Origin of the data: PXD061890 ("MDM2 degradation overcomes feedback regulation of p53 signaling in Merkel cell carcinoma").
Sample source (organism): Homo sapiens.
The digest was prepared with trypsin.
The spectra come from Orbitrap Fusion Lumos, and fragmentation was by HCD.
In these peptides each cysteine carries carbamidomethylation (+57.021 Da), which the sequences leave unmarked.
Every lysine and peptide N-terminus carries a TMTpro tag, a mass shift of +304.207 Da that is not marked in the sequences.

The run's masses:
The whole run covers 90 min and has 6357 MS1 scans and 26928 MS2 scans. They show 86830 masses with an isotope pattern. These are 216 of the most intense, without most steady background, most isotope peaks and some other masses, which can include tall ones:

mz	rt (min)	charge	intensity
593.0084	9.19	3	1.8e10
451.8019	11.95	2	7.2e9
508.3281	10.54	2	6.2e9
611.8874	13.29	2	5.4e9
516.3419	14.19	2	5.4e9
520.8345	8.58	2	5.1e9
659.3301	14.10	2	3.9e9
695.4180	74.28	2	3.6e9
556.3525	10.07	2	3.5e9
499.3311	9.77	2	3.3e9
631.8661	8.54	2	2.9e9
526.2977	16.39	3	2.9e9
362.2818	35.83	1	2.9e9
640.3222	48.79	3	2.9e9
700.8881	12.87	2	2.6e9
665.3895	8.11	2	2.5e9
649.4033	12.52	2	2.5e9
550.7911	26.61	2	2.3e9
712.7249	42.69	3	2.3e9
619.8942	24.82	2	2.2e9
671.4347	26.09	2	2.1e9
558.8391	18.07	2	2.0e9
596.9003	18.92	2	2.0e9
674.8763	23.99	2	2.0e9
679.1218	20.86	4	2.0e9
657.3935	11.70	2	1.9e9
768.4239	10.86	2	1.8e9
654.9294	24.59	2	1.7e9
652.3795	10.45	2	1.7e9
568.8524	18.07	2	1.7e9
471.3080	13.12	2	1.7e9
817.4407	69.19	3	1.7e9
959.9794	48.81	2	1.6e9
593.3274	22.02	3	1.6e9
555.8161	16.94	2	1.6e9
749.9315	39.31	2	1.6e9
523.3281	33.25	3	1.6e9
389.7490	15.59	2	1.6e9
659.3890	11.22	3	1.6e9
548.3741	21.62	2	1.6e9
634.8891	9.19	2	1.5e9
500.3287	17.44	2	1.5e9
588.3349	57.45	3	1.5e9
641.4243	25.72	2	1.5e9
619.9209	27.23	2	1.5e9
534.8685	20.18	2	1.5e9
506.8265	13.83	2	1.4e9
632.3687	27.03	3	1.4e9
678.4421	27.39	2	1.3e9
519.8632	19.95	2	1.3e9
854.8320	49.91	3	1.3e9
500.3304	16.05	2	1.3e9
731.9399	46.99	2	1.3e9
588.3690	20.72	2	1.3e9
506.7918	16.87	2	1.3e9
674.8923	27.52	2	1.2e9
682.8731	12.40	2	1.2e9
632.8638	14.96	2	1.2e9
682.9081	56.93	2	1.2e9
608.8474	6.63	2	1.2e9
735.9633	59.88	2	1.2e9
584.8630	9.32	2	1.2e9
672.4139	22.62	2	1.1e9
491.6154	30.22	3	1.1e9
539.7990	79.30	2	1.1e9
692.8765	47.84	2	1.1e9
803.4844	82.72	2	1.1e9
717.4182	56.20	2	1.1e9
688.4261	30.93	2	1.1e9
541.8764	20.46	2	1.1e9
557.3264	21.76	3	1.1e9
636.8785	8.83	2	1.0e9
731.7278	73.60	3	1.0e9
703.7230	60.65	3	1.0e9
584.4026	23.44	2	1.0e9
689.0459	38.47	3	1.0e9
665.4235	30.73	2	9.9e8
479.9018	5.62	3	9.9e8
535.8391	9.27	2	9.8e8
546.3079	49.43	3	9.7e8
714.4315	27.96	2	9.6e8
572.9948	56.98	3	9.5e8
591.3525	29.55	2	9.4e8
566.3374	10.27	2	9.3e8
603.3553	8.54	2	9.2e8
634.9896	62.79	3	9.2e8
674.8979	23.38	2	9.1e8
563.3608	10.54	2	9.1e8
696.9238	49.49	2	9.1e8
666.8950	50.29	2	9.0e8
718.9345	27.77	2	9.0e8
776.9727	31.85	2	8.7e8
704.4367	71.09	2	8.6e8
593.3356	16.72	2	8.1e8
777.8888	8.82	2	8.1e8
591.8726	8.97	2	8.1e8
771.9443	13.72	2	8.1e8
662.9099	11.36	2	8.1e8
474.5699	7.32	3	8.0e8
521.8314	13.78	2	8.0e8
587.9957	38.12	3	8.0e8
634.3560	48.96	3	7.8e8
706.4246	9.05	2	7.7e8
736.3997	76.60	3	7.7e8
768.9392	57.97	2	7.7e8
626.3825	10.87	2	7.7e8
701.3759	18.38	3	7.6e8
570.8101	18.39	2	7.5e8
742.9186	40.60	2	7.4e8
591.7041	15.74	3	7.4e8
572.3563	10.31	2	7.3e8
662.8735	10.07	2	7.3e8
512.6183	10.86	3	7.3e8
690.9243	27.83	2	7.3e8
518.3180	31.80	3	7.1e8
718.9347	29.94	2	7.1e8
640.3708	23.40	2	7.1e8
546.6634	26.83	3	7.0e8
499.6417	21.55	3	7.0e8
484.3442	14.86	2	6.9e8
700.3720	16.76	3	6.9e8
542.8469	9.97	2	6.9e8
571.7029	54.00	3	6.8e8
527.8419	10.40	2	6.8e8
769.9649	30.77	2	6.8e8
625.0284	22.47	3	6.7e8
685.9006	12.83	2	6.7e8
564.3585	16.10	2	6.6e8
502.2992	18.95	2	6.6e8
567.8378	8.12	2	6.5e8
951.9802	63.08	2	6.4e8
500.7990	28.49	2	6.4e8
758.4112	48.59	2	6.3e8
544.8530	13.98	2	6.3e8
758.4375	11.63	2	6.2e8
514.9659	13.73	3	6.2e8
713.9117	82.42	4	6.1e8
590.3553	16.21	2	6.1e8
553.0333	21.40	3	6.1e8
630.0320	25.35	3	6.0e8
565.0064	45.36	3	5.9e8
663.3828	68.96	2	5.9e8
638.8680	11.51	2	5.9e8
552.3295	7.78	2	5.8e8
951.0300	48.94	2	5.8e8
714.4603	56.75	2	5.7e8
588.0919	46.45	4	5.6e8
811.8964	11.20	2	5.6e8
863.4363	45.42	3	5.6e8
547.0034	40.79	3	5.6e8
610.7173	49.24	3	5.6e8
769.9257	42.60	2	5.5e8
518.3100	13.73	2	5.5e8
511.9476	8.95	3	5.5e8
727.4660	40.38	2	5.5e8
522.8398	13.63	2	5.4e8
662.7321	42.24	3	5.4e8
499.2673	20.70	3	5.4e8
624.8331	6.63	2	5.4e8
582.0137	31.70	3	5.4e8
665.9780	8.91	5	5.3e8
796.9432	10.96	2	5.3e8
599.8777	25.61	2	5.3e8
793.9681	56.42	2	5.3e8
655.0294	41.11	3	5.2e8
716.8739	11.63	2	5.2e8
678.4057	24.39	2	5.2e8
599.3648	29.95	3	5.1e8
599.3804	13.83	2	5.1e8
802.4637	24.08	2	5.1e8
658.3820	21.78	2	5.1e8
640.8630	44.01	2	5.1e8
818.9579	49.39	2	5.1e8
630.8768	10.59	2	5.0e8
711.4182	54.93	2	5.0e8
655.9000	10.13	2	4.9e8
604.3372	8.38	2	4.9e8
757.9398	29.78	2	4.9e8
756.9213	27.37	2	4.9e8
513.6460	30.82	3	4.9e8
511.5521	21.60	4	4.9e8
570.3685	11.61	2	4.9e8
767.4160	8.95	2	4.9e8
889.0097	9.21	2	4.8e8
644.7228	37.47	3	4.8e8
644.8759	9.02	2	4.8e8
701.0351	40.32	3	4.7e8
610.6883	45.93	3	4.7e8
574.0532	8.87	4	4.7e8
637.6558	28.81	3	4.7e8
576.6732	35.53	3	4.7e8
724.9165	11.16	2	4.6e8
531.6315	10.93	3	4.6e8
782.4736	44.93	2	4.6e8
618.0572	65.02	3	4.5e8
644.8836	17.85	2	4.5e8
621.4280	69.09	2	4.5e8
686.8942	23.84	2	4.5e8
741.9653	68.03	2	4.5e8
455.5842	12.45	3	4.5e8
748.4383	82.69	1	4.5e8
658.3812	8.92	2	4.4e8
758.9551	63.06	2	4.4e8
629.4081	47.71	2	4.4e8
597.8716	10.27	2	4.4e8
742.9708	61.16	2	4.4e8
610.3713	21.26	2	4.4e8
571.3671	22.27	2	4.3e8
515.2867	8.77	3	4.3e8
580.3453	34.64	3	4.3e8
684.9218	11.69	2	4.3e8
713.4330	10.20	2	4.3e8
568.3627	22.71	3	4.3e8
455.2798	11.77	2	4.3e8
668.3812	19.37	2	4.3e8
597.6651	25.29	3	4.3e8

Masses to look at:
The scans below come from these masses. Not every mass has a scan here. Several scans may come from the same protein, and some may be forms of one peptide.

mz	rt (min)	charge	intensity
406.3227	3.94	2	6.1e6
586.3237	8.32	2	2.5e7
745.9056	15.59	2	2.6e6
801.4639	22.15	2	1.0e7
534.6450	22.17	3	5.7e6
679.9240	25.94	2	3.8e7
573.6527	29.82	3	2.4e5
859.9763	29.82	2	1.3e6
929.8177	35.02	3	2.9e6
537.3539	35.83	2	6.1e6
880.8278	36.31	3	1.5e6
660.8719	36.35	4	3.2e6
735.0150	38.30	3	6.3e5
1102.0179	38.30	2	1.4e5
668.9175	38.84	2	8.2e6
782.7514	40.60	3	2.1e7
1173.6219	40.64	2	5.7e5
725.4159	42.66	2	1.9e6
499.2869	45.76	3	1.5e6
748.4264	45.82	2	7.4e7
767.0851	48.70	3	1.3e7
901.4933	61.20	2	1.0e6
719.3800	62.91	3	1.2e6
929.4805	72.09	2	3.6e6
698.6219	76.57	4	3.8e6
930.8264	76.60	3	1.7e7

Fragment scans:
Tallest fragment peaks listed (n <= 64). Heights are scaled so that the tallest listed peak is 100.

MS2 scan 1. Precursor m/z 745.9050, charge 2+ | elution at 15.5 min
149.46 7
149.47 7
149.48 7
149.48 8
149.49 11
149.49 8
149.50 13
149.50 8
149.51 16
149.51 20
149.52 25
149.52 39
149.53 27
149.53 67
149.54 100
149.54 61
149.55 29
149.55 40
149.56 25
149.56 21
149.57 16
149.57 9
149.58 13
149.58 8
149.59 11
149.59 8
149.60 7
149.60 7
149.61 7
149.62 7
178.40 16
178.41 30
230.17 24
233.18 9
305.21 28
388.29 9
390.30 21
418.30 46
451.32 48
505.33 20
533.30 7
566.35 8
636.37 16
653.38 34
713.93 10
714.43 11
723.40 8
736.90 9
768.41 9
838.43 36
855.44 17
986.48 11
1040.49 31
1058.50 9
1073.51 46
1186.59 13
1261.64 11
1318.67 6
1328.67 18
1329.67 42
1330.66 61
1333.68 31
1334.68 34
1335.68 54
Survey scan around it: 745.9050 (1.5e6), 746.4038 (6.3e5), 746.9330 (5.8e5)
Proposed sequence: ISMSDSDK
Reliability: secure
Protein: Protein-arginine deiminase type-2 (PADI2, Q9Y2J8)
Matched peaks:
- 451.32: y1
- 566.35: y2
- 653.38: y3
- 768.41: y4
- 855.44: y5
- 986.48: y6
- 1073.51: y7
- 418.30: b1
- 505.33: b2
- 636.37: b3
- 723.40: b4
- 838.43: b5
- 1040.49: b7
- 390.30: a1
- 736.90: precursor-H2O^2+
- 305.21: intact tag

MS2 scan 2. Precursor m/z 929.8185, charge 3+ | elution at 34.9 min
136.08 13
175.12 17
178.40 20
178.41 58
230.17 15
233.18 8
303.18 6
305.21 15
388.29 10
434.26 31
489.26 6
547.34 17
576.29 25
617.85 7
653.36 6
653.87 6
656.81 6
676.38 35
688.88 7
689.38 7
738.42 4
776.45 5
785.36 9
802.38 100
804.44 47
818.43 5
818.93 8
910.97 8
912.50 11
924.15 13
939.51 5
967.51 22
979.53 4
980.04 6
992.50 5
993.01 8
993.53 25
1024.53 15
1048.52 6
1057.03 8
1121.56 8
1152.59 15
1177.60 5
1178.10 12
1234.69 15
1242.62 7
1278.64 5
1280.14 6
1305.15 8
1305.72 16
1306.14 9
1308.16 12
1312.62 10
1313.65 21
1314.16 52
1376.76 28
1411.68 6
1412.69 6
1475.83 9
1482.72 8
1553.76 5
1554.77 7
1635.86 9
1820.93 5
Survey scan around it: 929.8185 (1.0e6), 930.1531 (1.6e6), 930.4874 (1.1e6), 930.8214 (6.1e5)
Proposed sequence: ELEQYGQCVAAKPESWQR
Reliability: secure
Protein: Coiled-coil-helix-coiled-coil-helix domain-containing protein 5 (CHCHD5, Q9BSY4)
Matched peaks:
- 175.12: y1
- 303.18: y2
- 489.26: y3
- 576.29: y4
- 802.38: y6
- 1234.69: y7
- 617.85: y7^2+
- 1305.72: y8
- 653.36: y8^2+
- 1376.76: y9
- 688.88: y9^2+
- 1475.83: y10
- 738.42: y10^2+
- 1635.86: y11
- 818.43: y11^2+
- 1820.93: y13
- 910.97: y13^2+
- 992.50: y14^2+
- 1177.60: y17^2+
- 434.26: b1
- 547.34: b2
- 676.38: b3
- 804.44: b4
- 967.51: b5
- 1024.53: b6
- 1152.59: b7
- 1312.62: b8
- 1411.68: b9
- 1482.72: b10
- 1553.76: b11
- 993.53: b12^2+
- 785.36: y6-NH3
- 776.45: a4
- 939.51: a5
- 924.15: precursor-NH3^3+
- 136.08: Y immonium
- 305.21: intact tag
- 653.87: y8^2+ 13C
- 689.38: y9^2+ 13C
- 818.93: y11^2+ 13C
- 993.01: y14^2+ 13C
- 1178.10: y17^2+ 13C
- 1412.69: b9 13C
- 1554.77: b11 13C

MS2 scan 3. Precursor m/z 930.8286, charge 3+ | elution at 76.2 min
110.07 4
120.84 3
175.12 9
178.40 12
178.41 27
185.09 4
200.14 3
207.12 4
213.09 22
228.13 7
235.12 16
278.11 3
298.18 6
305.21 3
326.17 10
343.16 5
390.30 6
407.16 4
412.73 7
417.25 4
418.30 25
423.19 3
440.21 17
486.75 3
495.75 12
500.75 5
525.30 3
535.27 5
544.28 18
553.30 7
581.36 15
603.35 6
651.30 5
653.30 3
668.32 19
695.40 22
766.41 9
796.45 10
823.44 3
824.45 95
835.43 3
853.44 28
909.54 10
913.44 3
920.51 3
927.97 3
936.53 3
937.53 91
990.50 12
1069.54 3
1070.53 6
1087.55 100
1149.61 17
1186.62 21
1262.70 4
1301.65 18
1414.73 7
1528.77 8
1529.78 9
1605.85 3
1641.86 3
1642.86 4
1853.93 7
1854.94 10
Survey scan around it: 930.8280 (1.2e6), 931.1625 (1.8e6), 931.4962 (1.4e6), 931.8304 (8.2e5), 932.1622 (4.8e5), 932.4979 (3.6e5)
Proposed sequence: IYNEIPDINLDVPHSYSVLER
Reliability: secure
Protein: Programmed cell death protein 4 (PDCD4, Q53EL6)
Matched peaks:
- 175.12: y1
- 417.25: y3
- 603.35: y5
- 766.41: y6
- 853.44: y7
- 990.50: y8
- 495.75: y8^2+
- 1087.55: y9
- 544.28: y9^2+
- 1186.62: y10
- 1301.65: y11
- 1414.73: y12
- 1528.77: y13
- 1641.86: y14
- 1853.93: y16
- 418.30: b1
- 581.36: b2
- 695.40: b3
- 824.45: b4
- 937.53: b5
- 1149.61: b7
- 1262.70: b8
- 835.43: y7-H2O
- 486.75: y8-H2O^2+
- 1069.54: y9-H2O
- 1070.53: y9-NH3
- 535.27: y9-H2O^2+
- 920.51: b5-NH3
- 390.30: a1
- 796.45: a4
- 909.54: a5
- 185.09: int(PD-CO)
- 200.14: int(IN-CO)
- 207.12: int(PH-CO)
- 213.09: int(PD)
- 228.13: int(IN)
- 235.12: int(PH)
- 278.11: int(YN)
- 326.17: int(IPD)
- 343.16: int(DIN)
- 407.16: int(YNE)
- 440.21: int(PDIN)
- 553.30: int(PDINL)
- 668.32: int(PDINLD)
- 110.07: H immonium
- 305.21: intact tag
- 1529.78: y13 13C
- 1642.86: y14 13C
- 1854.94: y16 13C

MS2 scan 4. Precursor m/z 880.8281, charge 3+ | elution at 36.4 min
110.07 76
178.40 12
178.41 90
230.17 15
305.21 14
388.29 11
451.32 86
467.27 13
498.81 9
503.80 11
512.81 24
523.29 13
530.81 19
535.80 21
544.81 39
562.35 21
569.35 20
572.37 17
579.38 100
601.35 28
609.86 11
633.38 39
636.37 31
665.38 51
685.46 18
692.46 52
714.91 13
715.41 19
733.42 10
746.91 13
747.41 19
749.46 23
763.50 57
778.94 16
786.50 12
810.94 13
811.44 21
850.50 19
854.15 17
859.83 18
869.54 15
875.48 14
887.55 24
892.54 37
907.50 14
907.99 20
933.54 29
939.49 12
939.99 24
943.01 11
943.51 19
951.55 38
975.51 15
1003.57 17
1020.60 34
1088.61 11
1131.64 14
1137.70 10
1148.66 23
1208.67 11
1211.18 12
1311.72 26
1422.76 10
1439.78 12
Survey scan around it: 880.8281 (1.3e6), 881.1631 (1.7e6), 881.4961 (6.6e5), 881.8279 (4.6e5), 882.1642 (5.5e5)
Proposed sequence: M(+15.99)AIITTHLQYQQEAIQK
Reliability: secure
Protein: BLOC-1-related complex subunit 7 (BORCS7, Q96B45)
Matched peaks:
- 451.32: y1
- 579.38: y2
- 692.46: y3
- 763.50: y4
- 892.54: y5
- 1020.60: y6
- 1148.66: y7
- 1311.72: y8
- 1439.78: y9
- 523.29: b2
- 636.37: b3
- 749.46: b4
- 850.50: b5
- 951.55: b6
- 1088.61: b7
- 544.81: b7^2+
- 601.35: b8^2+
- 665.38: b9^2+
- 746.91: b10^2+
- 810.94: b11^2+
- 939.49: b13^2+
- 562.35: y2-NH3
- 1003.57: y6-NH3
- 1131.64: y7-NH3
- 1422.76: y9-NH3
- 572.37: b3-CH4SO
- 685.46: b4-CH4SO
- 786.50: b5-CH4SO
- 887.55: b6-CH4SO
- 933.54: b6-H2O
- 535.80: b7-H2O^2+
- 1137.70: b8-CH4SO
- 110.07: H immonium
- 305.21: intact tag
- 747.41: b10^2+ 13C
- 811.44: b11^2+ 13C
- 939.99: b13^2+ 13C

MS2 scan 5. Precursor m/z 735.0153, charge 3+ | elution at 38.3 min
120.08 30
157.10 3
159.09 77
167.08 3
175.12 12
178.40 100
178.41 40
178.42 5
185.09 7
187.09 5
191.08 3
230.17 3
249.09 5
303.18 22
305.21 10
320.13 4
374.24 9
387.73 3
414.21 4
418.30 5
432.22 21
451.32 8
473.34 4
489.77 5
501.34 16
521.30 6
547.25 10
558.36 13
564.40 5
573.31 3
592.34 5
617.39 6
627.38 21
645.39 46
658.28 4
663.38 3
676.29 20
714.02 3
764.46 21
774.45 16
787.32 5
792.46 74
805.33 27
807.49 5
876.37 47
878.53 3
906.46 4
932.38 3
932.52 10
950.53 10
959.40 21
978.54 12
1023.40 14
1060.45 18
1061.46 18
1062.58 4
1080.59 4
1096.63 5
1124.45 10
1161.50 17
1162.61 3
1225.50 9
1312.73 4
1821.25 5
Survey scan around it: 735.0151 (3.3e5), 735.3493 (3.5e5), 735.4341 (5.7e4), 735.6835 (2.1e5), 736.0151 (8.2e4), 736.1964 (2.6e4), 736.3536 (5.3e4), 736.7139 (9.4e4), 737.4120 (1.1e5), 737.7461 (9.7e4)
Proposed sequence: PVGSFWTTM(+15.99)AEEDEQR
Reliability: secure
Protein: Cytoskeleton-associated protein 2 (CKAP2, Q8WWK9)
Matched peaks:
- 175.12: y1
- 303.18: y2
- 432.22: y3
- 547.25: y4
- 676.29: y5
- 805.33: y6
- 876.37: y7
- 1023.40: y8
- 1124.45: y9
- 1225.50: y10
- 501.34: b2
- 558.36: b3
- 645.39: b4
- 792.46: b5
- 978.54: b6
- 414.21: y3-H2O
- 658.28: y5-H2O
- 787.32: y6-H2O
- 959.40: y8-CH4SO
- 1060.45: y9-CH4SO
- 1161.50: y10-CH4SO
- 627.38: b4-H2O
- 774.45: b5-H2O
- 1162.61: b8-H2O
- 473.34: a2
- 617.39: a4
- 764.46: a5
- 950.53: a6
- 157.10: int(VG)
- 249.09: int(TM(+15.99))
- 320.13: int(TM(+15.99)A)
- 120.08: F immonium
- 159.09: W immonium
- 305.21: intact tag
- 1061.46: y9-CH4SO 13C

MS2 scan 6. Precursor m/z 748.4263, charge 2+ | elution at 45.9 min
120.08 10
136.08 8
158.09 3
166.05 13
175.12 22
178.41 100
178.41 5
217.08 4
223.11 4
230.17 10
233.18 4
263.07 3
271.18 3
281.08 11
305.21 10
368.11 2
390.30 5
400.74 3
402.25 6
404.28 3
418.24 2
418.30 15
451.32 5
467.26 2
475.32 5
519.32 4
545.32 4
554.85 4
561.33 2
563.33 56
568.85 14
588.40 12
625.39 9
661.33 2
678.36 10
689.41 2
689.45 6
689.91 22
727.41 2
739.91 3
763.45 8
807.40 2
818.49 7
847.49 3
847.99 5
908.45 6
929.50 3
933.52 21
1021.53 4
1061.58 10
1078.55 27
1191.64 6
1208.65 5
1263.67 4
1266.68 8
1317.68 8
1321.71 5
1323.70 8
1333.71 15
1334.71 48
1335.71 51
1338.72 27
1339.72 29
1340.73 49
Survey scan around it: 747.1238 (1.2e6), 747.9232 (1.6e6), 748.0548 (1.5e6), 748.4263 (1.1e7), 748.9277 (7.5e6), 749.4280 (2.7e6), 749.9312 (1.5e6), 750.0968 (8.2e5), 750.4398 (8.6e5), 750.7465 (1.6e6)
Proposed sequence: LGLTEDQFIR
Reliability: secure
Protein: DNA polymerase delta catalytic subunit (POLD1, P28340)
Matched peaks:
- 175.12: y1
- 563.33: y4
- 678.36: y5
- 807.40: y6
- 908.45: y7
- 1021.53: y8
- 1078.55: y9
- 418.30: b1
- 475.32: b2
- 588.40: b3
- 689.45: b4
- 818.49: b5
- 933.52: b6
- 1061.58: b7
- 1208.65: b8
- 158.09: y1-NH3
- 271.18: y2-NH3
- 418.24: y3-NH3
- 545.32: y4-H2O
- 661.33: y5-NH3
- 390.30: a1
- 739.91: precursor-NH3^2+
- 120.08: F immonium
- 305.21: intact tag

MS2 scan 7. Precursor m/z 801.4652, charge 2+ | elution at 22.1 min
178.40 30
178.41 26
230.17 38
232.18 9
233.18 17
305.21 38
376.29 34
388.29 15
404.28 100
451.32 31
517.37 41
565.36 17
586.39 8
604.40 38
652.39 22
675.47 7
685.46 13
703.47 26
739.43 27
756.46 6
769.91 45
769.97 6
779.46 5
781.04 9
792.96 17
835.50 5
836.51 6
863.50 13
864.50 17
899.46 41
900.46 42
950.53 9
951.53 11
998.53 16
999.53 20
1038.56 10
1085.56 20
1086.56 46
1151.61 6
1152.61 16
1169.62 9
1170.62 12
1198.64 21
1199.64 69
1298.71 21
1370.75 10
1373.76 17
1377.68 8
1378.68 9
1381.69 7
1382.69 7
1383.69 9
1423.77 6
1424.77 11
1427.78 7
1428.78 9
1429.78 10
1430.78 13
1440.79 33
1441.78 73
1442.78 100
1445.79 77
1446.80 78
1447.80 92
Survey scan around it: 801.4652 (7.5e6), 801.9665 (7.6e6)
Proposed sequence: VLSVCSSNK
Reliability: secure
Protein: Catenin beta-1 (CTNNB1, P35222)
Matched peaks:
- 451.32: y1
- 565.36: y2
- 652.39: y3
- 739.43: y4
- 899.46: y5
- 998.53: y6
- 1085.56: y7
- 1198.64: y8
- 404.28: b1
- 517.37: b2
- 604.40: b3
- 703.47: b4
- 863.50: b5
- 950.53: b6
- 1151.61: b8
- 586.39: b3-H2O
- 685.46: b4-H2O
- 376.29: a1
- 675.47: a4
- 835.50: a5
- 305.21: intact tag
- 900.46: y5 13C
- 999.53: y6 13C

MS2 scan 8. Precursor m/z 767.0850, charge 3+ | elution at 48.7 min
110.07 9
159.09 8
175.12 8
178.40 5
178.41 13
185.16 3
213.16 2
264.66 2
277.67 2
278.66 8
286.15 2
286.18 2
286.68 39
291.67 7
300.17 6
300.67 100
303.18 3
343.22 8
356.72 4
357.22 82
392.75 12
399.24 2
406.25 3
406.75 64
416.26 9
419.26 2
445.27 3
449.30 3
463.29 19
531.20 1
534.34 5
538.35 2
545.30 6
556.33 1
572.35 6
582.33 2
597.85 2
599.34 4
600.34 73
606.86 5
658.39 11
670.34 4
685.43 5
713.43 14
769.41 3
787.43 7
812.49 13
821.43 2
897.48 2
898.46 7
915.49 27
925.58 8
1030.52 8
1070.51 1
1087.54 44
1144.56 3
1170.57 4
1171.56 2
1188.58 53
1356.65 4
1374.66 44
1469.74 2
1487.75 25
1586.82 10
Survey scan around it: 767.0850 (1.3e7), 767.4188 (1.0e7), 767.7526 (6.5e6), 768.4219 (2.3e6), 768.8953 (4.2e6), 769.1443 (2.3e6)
Proposed sequence: GTHIVLWTGDQELELQR
Reliability: secure
Protein: Protein timeless homolog (TIMELESS, Q9UNS1)
Matched peaks:
- 175.12: y1
- 303.18: y2
- 416.26: y3
- 545.30: y4
- 658.39: y5
- 787.43: y6
- 915.49: y7
- 1030.52: y8
- 1087.54: y9
- 1188.58: y10
- 1374.66: y11
- 1487.75: y12
- 1586.82: y13
- 463.29: b2
- 600.34: b3
- 300.67: b3^2+
- 713.43: b4
- 357.22: b4^2+
- 812.49: b5
- 406.75: b5^2+
- 925.58: b6
- 556.33: b7^2+
- 606.86: b8^2+
- 821.43: b12^2+
- 286.15: y2-NH3
- 399.24: y3-NH3
- 897.48: y7-H2O
- 898.46: y7-NH3
- 1070.51: y9-NH3
- 1170.57: y10-H2O
- 1171.56: y10-NH3
- 1356.65: y11-H2O
- 1469.74: y12-H2O
- 445.27: b2-H2O
- 582.33: b3-H2O
- 291.67: b3-H2O^2+
- 597.85: b8-H2O^2+
- 572.35: a3
- 685.43: a4
- 185.16: int(IV-CO)
- 213.16: int(IV)
- 300.17: int(LW)
- 110.07: H immonium
- 159.09: W immonium

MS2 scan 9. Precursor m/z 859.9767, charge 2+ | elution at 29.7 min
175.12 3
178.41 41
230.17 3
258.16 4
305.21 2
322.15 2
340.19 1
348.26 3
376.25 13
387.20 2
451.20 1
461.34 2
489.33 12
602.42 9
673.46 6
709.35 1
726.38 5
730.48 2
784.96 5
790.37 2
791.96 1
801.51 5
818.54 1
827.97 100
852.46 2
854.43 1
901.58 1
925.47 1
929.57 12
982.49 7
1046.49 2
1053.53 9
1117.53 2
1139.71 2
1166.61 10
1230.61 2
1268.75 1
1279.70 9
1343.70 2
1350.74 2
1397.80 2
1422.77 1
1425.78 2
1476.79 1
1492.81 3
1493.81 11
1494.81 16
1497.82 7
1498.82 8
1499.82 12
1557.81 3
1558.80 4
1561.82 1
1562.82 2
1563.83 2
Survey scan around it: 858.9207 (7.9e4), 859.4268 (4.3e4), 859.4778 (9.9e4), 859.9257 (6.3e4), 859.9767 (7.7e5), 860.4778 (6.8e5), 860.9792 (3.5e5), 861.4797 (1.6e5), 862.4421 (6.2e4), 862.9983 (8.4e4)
Proposed sequence: AILAGAQPIEEM(+15.99)R
Reliability: secure
Protein: Cytoskeleton-associated protein 2 (CKAP2, Q8WWK9)
Matched peaks:
- 175.12: y1
- 322.15: y2
- 451.20: y3
- 790.37: y6
- 1046.49: y9
- 1117.53: y10
- 1230.61: y11
- 1343.70: y12
- 376.25: b1
- 489.33: b2
- 602.42: b3
- 673.46: b4
- 730.48: b5
- 801.51: b6
- 929.57: b7
- 1139.71: b9
- 1268.75: b10
- 1397.80: b11
- 258.16: y2-CH4SO
- 387.20: y3-CH4SO
- 726.38: y6-CH4SO
- 854.43: y7-CH4SO
- 925.47: y8-CH4SO
- 982.49: y9-CH4SO
- 1053.53: y10-CH4SO
- 1166.61: y11-CH4SO
- 1279.70: y12-CH4SO
- 348.26: a1
- 461.34: a2
- 901.58: a7
- 827.97: precursor-CH4SO^2+
- 340.19: int(PIE)
- 305.21: intact tag

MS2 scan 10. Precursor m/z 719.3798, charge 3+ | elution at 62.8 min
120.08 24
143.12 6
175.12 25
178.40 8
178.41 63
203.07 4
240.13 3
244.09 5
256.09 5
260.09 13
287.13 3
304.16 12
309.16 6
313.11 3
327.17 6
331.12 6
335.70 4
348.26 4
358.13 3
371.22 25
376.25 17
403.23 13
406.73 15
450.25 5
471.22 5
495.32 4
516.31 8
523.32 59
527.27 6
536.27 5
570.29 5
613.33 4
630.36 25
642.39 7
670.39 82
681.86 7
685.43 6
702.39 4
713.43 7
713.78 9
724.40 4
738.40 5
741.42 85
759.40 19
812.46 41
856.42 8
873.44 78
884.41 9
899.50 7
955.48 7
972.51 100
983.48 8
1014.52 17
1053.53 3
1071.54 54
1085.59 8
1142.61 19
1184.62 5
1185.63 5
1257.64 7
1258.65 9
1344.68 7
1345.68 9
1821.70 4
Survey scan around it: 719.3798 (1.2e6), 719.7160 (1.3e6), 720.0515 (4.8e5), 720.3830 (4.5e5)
Proposed sequence: AFFAASDGIVNENLVER
Reliability: secure
Protein: Ribonucleoside-diphosphate reductase subunit M2 B (RRM2B, Q7LG56) (or a close relative)
Matched peaks:
- 175.12: y1
- 304.16: y2
- 403.23: y3
- 516.31: y4
- 630.36: y5
- 759.40: y6
- 873.44: y7
- 972.51: y8
- 1085.59: y9
- 1142.61: y10
- 1257.64: y11
- 1344.68: y12
- 376.25: b1
- 523.32: b2
- 670.39: b3
- 741.42: b4
- 812.46: b5
- 899.50: b6
- 1014.52: b7
- 1071.54: b8
- 1184.62: b9
- 287.13: y2-NH3
- 613.33: y5-NH3
- 856.42: y7-NH3
- 955.48: y8-NH3
- 1053.53: b8-H2O
- 348.26: a1
- 495.32: a2
- 642.39: a3
- 713.43: a4
- 203.07: int(SD)
- 244.09: int(NE)
- 260.09: int(SDG)
- 331.12: int(ASDG)
- 358.13: int(NEN)
- 471.22: int(NENL)
- 120.08: F immonium
- 1185.63: b9 13C
- 1258.65: y11 13C
- 1345.68: y12 13C

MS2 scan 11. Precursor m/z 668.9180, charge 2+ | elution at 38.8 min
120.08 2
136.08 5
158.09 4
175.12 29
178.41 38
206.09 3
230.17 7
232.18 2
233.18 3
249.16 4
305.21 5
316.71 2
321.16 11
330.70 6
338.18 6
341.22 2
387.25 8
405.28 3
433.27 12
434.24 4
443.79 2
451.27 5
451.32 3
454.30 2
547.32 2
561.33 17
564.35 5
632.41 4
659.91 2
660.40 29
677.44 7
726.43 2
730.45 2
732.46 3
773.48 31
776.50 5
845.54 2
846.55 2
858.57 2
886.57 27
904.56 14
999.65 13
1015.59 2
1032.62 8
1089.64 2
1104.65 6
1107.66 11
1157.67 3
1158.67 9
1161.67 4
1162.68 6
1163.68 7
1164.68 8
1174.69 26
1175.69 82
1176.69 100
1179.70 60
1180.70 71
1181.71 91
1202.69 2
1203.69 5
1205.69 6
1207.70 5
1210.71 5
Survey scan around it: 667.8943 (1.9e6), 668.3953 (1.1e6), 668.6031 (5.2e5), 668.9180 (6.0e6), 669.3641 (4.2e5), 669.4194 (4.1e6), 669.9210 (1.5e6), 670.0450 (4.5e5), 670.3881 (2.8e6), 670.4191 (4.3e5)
Proposed sequence: QQVLLLYR
Reliability: secure
Protein: LYR motif-containing protein 2 (LYRM2, Q9NU23)
Matched peaks:
- 175.12: y1
- 338.18: y2
- 451.27: y3
- 564.35: y4
- 677.44: y5
- 776.50: y6
- 904.56: y7
- 433.27: b1
- 561.33: b2
- 660.40: b3
- 773.48: b4
- 886.57: b5
- 999.65: b6
- 158.09: y1-NH3
- 321.16: y2-NH3
- 434.24: y3-NH3
- 547.32: y4-NH3
- 330.70: y5-NH3^2+
- 405.28: a1
- 632.41: a3
- 858.57: a5
- 659.91: precursor-H2O^2+
- 341.22: int(QVL)
- 454.30: int(QVLL)
- 136.08: Y immonium
- 305.21: intact tag

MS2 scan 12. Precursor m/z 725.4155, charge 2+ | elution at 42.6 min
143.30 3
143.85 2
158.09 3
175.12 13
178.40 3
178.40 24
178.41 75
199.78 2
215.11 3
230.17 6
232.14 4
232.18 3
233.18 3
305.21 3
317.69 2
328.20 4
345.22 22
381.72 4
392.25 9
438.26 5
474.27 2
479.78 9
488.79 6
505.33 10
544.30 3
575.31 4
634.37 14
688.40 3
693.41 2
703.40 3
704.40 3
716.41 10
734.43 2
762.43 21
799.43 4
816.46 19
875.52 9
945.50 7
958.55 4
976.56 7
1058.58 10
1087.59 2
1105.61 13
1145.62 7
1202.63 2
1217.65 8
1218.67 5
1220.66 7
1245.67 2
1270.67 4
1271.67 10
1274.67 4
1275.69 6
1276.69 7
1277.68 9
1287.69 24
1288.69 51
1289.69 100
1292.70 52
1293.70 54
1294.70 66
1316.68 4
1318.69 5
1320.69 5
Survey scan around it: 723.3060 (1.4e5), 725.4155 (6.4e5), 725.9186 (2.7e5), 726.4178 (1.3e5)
Proposed sequence: SLEQLTELGR
Reliability: secure
Protein: Cytoskeleton-associated protein 2 (CKAP2, Q8WWK9)
Matched peaks:
- 175.12: y1
- 232.14: y2
- 345.22: y3
- 474.27: y4
- 575.31: y5
- 688.40: y6
- 816.46: y7
- 945.50: y8
- 1058.58: y9
- 392.25: b1
- 505.33: b2
- 634.37: b3
- 762.43: b4
- 875.52: b5
- 976.56: b6
- 1105.61: b7
- 158.09: y1-NH3
- 215.11: y2-NH3
- 328.20: y3-NH3
- 799.43: y7-NH3
- 958.55: b6-H2O
- 1087.59: b7-H2O
- 734.43: a4
- 716.41: precursor-H2O^2+
- 305.21: intact tag

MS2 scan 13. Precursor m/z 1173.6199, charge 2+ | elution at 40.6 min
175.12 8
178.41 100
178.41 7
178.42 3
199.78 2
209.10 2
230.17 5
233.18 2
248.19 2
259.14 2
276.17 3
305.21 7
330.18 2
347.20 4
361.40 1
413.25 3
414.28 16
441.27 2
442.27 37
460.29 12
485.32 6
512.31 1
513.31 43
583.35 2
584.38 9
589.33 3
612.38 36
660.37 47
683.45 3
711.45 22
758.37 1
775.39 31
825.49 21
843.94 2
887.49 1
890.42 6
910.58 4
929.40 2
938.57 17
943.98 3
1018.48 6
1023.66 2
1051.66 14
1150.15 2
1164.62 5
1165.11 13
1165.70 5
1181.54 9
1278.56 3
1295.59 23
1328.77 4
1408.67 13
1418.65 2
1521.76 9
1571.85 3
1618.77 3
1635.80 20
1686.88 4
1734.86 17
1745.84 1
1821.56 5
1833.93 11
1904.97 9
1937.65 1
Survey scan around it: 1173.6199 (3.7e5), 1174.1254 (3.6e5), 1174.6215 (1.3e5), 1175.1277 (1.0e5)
Proposed sequence: HAVVNLINYQDDAELATR
Reliability: secure
Protein: Catenin beta-1 (CTNNB1, P35222)
Matched peaks:
- 175.12: y1
- 276.17: y2
- 347.20: y3
- 460.29: y4
- 589.33: y5
- 660.37: y6
- 775.39: y7
- 890.42: y8
- 1018.48: y9
- 1181.54: y10
- 1295.59: y11
- 1408.67: y12
- 1521.76: y13
- 1635.80: y14
- 1734.86: y15
- 1833.93: y16
- 1904.97: y17
- 442.27: b1
- 513.31: b2
- 612.38: b3
- 711.45: b4
- 825.49: b5
- 938.57: b6
- 1051.66: b7
- 1165.70: b8
- 1328.77: b9
- 1571.85: b11
- 1686.88: b12
- 843.94: b12^2+
- 943.98: b14^2+
- 259.14: y2-NH3
- 330.18: y3-NH3
- 758.37: y7-NH3
- 1278.56: y11-NH3
- 1618.77: y14-NH3
- 414.28: a1
- 485.32: a2
- 584.38: a3
- 683.45: a4
- 910.58: a6
- 1164.62: precursor-H2O^2+
- 1165.11: precursor-NH3^2+
- 305.21: intact tag

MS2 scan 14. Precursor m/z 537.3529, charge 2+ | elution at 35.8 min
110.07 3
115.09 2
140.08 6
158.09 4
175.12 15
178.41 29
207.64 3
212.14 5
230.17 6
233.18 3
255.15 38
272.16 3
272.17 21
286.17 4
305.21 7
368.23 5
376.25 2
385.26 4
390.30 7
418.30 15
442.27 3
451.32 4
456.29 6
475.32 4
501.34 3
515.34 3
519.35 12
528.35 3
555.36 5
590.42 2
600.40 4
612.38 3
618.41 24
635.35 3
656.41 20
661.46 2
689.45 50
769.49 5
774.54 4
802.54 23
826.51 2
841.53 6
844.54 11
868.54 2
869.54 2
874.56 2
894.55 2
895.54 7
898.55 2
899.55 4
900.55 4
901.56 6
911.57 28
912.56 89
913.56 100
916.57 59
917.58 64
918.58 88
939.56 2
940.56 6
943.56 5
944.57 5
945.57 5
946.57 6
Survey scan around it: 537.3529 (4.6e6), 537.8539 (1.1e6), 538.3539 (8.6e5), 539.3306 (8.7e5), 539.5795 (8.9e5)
Proposed sequence: ITVALPR
Reliability: secure
Protein: DNA polymerase delta catalytic subunit (POLD1, P28340)
Matched peaks:
- 175.12: y1
- 272.17: y2
- 385.26: y3
- 456.29: y4
- 555.36: y5
- 656.41: y6
- 418.30: b1
- 519.35: b2
- 618.41: b3
- 689.45: b4
- 802.54: b5
- 158.09: y1-NH3
- 255.15: y2-NH3
- 368.23: y3-NH3
- 501.34: b2-H2O
- 600.40: b3-H2O
- 390.30: a1
- 590.42: a3
- 661.46: a4
- 774.54: a5
- 528.35: precursor-H2O^2+
- 272.16: int(TVA)
- 305.21: intact tag

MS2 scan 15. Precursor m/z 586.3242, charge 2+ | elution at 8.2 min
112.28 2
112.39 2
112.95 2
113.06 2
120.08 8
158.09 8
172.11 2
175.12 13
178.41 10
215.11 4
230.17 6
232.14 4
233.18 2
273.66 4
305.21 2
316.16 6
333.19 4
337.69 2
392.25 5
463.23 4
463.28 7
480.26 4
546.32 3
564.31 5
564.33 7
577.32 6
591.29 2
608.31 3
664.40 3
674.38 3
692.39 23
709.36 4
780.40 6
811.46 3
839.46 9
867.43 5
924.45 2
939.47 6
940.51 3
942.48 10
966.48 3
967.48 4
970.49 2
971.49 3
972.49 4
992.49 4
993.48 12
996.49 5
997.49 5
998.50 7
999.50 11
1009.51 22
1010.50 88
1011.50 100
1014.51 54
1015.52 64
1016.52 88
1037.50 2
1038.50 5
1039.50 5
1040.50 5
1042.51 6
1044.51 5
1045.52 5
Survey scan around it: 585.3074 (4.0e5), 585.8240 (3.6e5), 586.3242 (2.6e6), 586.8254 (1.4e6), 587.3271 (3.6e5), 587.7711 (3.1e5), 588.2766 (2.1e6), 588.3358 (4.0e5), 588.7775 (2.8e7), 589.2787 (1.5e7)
Proposed sequence: SATQFTGR
Reliability: secure
Protein: NAD(P)H-hydrate epimerase (NAXE, Q8NCW5)
Matched peaks:
- 175.12: y1
- 232.14: y2
- 333.19: y3
- 480.26: y4
- 608.31: y5
- 709.36: y6
- 780.40: y7
- 392.25: b1
- 463.28: b2
- 564.33: b3
- 692.39: b4
- 839.46: b5
- 940.51: b6
- 158.09: y1-NH3
- 215.11: y2-NH3
- 316.16: y3-NH3
- 463.23: y4-NH3
- 591.29: y5-NH3
- 546.32: b3-H2O
- 674.38: b4-H2O
- 664.40: a4
- 811.46: a5
- 577.32: precursor-H2O^2+
- 120.08: F immonium
- 305.21: intact tag

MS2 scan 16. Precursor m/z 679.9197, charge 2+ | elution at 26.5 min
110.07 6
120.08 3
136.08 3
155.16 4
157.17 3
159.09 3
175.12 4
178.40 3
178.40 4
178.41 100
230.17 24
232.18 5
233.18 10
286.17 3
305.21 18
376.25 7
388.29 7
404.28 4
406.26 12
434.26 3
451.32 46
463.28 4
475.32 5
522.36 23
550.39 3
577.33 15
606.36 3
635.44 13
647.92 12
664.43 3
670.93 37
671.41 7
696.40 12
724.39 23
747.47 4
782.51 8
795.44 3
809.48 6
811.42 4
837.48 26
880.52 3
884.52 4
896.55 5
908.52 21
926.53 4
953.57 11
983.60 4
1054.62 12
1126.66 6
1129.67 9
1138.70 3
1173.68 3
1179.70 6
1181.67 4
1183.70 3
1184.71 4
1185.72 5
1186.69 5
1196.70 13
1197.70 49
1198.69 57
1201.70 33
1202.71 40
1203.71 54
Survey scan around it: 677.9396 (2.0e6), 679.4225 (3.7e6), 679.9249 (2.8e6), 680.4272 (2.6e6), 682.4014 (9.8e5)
Proposed sequence: TGNFLAK
Reliability: secure
Protein: WD repeat-containing protein 81 (WDR81, Q562E7)
Matched peaks:
- 451.32: y1
- 522.36: y2
- 635.44: y3
- 782.51: y4
- 896.55: y5
- 953.57: y6
- 406.26: b1
- 463.28: b2
- 577.33: b3
- 724.39: b4
- 837.48: b5
- 908.52: b6
- 696.40: a4
- 809.48: a5
- 880.52: a6
- 671.41: precursor-NH3^2+
- 120.08: F immonium
- 305.21: intact tag

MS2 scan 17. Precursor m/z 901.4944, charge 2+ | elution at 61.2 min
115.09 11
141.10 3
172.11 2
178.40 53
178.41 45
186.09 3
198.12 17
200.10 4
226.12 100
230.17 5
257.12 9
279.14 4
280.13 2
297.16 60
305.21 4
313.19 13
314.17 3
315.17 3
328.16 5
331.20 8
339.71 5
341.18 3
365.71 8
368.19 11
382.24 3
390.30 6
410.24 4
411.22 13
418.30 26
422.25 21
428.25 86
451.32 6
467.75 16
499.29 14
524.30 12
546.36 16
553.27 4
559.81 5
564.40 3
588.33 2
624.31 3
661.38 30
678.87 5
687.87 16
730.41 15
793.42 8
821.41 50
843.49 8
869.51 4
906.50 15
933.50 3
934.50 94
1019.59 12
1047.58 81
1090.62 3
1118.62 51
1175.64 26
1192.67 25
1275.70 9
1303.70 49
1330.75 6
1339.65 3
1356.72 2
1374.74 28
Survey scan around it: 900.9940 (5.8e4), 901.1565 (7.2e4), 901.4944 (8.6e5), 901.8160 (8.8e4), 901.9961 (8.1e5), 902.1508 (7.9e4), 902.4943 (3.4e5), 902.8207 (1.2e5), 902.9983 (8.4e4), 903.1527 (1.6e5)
Proposed sequence: IQDCLLAGQAPQAL
Reliability: secure
Protein: Protein timeless homolog (TIMELESS, Q9UNS1)
Matched peaks:
- 331.20: y3
- 428.25: y4
- 499.29: y5
- 418.30: b1
- 546.36: b2
- 661.38: b3
- 821.41: b4
- 934.50: b5
- 1047.58: b6
- 1118.62: b7
- 1175.64: b8
- 1303.70: b9
- 1374.74: b10
- 313.19: y3-H2O
- 314.17: y3-NH3
- 410.24: y4-H2O
- 411.22: y4-NH3
- 1356.72: b10-H2O
- 390.30: a1
- 793.42: a4
- 906.50: a5
- 1019.59: a6
- 1090.62: a7
- 1275.70: a9
- 172.11: int(QA-CO)
- 186.09: int(GQ)
- 198.12: int(PQ-CO)
- 200.10: int(QA)
- 226.12: int(PQ)
- 257.12: int(AGQ)
- 297.16: int(QAP)
- 328.16: int(AGQA)
- 368.19: int(APQA)
- 305.21: intact tag

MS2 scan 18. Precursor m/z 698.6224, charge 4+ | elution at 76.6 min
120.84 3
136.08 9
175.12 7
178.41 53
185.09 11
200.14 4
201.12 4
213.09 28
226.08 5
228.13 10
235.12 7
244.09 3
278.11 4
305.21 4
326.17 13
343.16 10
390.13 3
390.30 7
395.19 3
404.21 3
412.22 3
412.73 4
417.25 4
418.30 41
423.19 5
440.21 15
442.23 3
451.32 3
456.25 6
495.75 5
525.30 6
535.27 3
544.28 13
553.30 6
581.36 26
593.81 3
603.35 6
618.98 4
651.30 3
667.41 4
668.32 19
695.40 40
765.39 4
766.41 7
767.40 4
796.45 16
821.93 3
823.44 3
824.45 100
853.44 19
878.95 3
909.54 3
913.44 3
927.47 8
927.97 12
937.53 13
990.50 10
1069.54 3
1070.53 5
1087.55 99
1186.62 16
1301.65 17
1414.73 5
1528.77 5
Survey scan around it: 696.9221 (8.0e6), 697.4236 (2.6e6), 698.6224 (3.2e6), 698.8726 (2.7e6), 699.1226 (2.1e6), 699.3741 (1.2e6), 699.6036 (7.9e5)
Proposed sequence: IYNEIPDINLDVPHSYSVLER via the M+1 peak
Reliability: secure
Protein: Programmed cell death protein 4 (PDCD4, Q53EL6)
Matched peaks:
- 175.12: y1
- 417.25: y3
- 603.35: y5
- 766.41: y6
- 853.44: y7
- 990.50: y8
- 495.75: y8^2+
- 1087.55: y9
- 544.28: y9^2+
- 1186.62: y10
- 593.81: y10^2+
- 1301.65: y11
- 1414.73: y12
- 1528.77: y13
- 878.95: y15^2+
- 927.47: y16^2+
- 418.30: b1
- 581.36: b2
- 695.40: b3
- 824.45: b4
- 937.53: b5
- 1069.54: y9-H2O
- 1070.53: y9-NH3
- 535.27: y9-H2O^2+
- 390.30: a1
- 667.41: a3
- 796.45: a4
- 909.54: a5
- 185.09: int(PD-CO)
- 200.14: int(IN-CO)
- 213.09: int(PD)
- 226.08: int(NE-H2O)
- 228.13: int(IN)
- 235.12: int(PH)
- 244.09: int(NE)
- 278.11: int(YN)
- 326.17: int(IPD)
- 343.16: int(DIN)
- 440.21: int(PDIN)
- 442.23: int(NLDV)
- 456.25: int(DINL)
- 553.30: int(PDINL)
- 668.32: int(PDINLD)
- 136.08: Y immonium
- 305.21: intact tag
- 927.97: y16^2+ 13C

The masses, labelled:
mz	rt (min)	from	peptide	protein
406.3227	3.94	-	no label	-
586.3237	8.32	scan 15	SATQFTGR	NAXE
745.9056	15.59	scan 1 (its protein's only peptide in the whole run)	ISMSDSDK	PADI2 (rests on one peptide)
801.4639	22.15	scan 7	VLSVCSSNK	CTNNB1
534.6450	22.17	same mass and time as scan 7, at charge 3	VLSVCSSNK	CTNNB1
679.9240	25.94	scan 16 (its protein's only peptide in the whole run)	TGNFLAK	WDR81 (rests on one peptide)
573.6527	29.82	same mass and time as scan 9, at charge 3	AILAGAQPIEEM(+15.99)R	CKAP2
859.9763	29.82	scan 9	AILAGAQPIEEM(+15.99)R	CKAP2
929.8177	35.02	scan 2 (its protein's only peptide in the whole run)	ELEQYGQCVAAKPESWQR	CHCHD5 (rests on one peptide)
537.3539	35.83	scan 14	ITVALPR	POLD1
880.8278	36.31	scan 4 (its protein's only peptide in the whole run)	M(+15.99)AIITTHLQYQQEAIQK	BORCS7 (rests on one peptide)
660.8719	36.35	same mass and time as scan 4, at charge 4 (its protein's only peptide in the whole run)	M(+15.99)AIITTHLQYQQEAIQK	BORCS7 (rests on one peptide)
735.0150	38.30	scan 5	PVGSFWTTM(+15.99)AEEDEQR	CKAP2
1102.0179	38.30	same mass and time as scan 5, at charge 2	PVGSFWTTM(+15.99)AEEDEQR	CKAP2
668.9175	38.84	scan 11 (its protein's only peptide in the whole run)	QQVLLLYR	LYRM2 (rests on one peptide)
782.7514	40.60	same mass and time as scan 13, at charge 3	HAVVNLINYQDDAELATR	CTNNB1
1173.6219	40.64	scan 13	HAVVNLINYQDDAELATR	CTNNB1
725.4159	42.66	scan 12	SLEQLTELGR	CKAP2
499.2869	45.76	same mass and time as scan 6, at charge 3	LGLTEDQFIR	POLD1
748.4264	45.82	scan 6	LGLTEDQFIR	POLD1
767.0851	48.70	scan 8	GTHIVLWTGDQELELQR	TIMELESS
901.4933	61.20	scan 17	IQDCLLAGQAPQAL	TIMELESS
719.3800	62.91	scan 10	AFFAASDGIVNENLVER	RRM2B (or a close relative)
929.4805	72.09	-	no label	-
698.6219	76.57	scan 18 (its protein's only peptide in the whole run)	IYNEIPDINLDVPHSYSVLER via the M+1 peak	PDCD4 (rests on one peptide)
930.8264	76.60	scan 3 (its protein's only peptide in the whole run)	IYNEIPDINLDVPHSYSVLER	PDCD4 (rests on one peptide)

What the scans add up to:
- Scans 5, 9 and 12: 3 peptides of Cytoskeleton-associated protein 2 (CKAP2, Q8WWK9). These scans cover residues 402-417, 487-499 and 651-660 of its 683 residues.
- Scans 6 and 14: 2 peptides of DNA polymerase delta catalytic subunit (POLD1, P28340). These scans cover residues 212-218 and 630-639 of its 1107 residues.
- Scans 7 and 13: 2 peptides of Catenin beta-1 (CTNNB1, P35222). These scans cover residues 134-151 and 346-354 of its 781 residues.
- Scans 8 and 17: 2 peptides of Protein timeless homolog (TIMELESS, Q9UNS1). These scans cover residues 603-616 and 883-899 of its 1208 residues.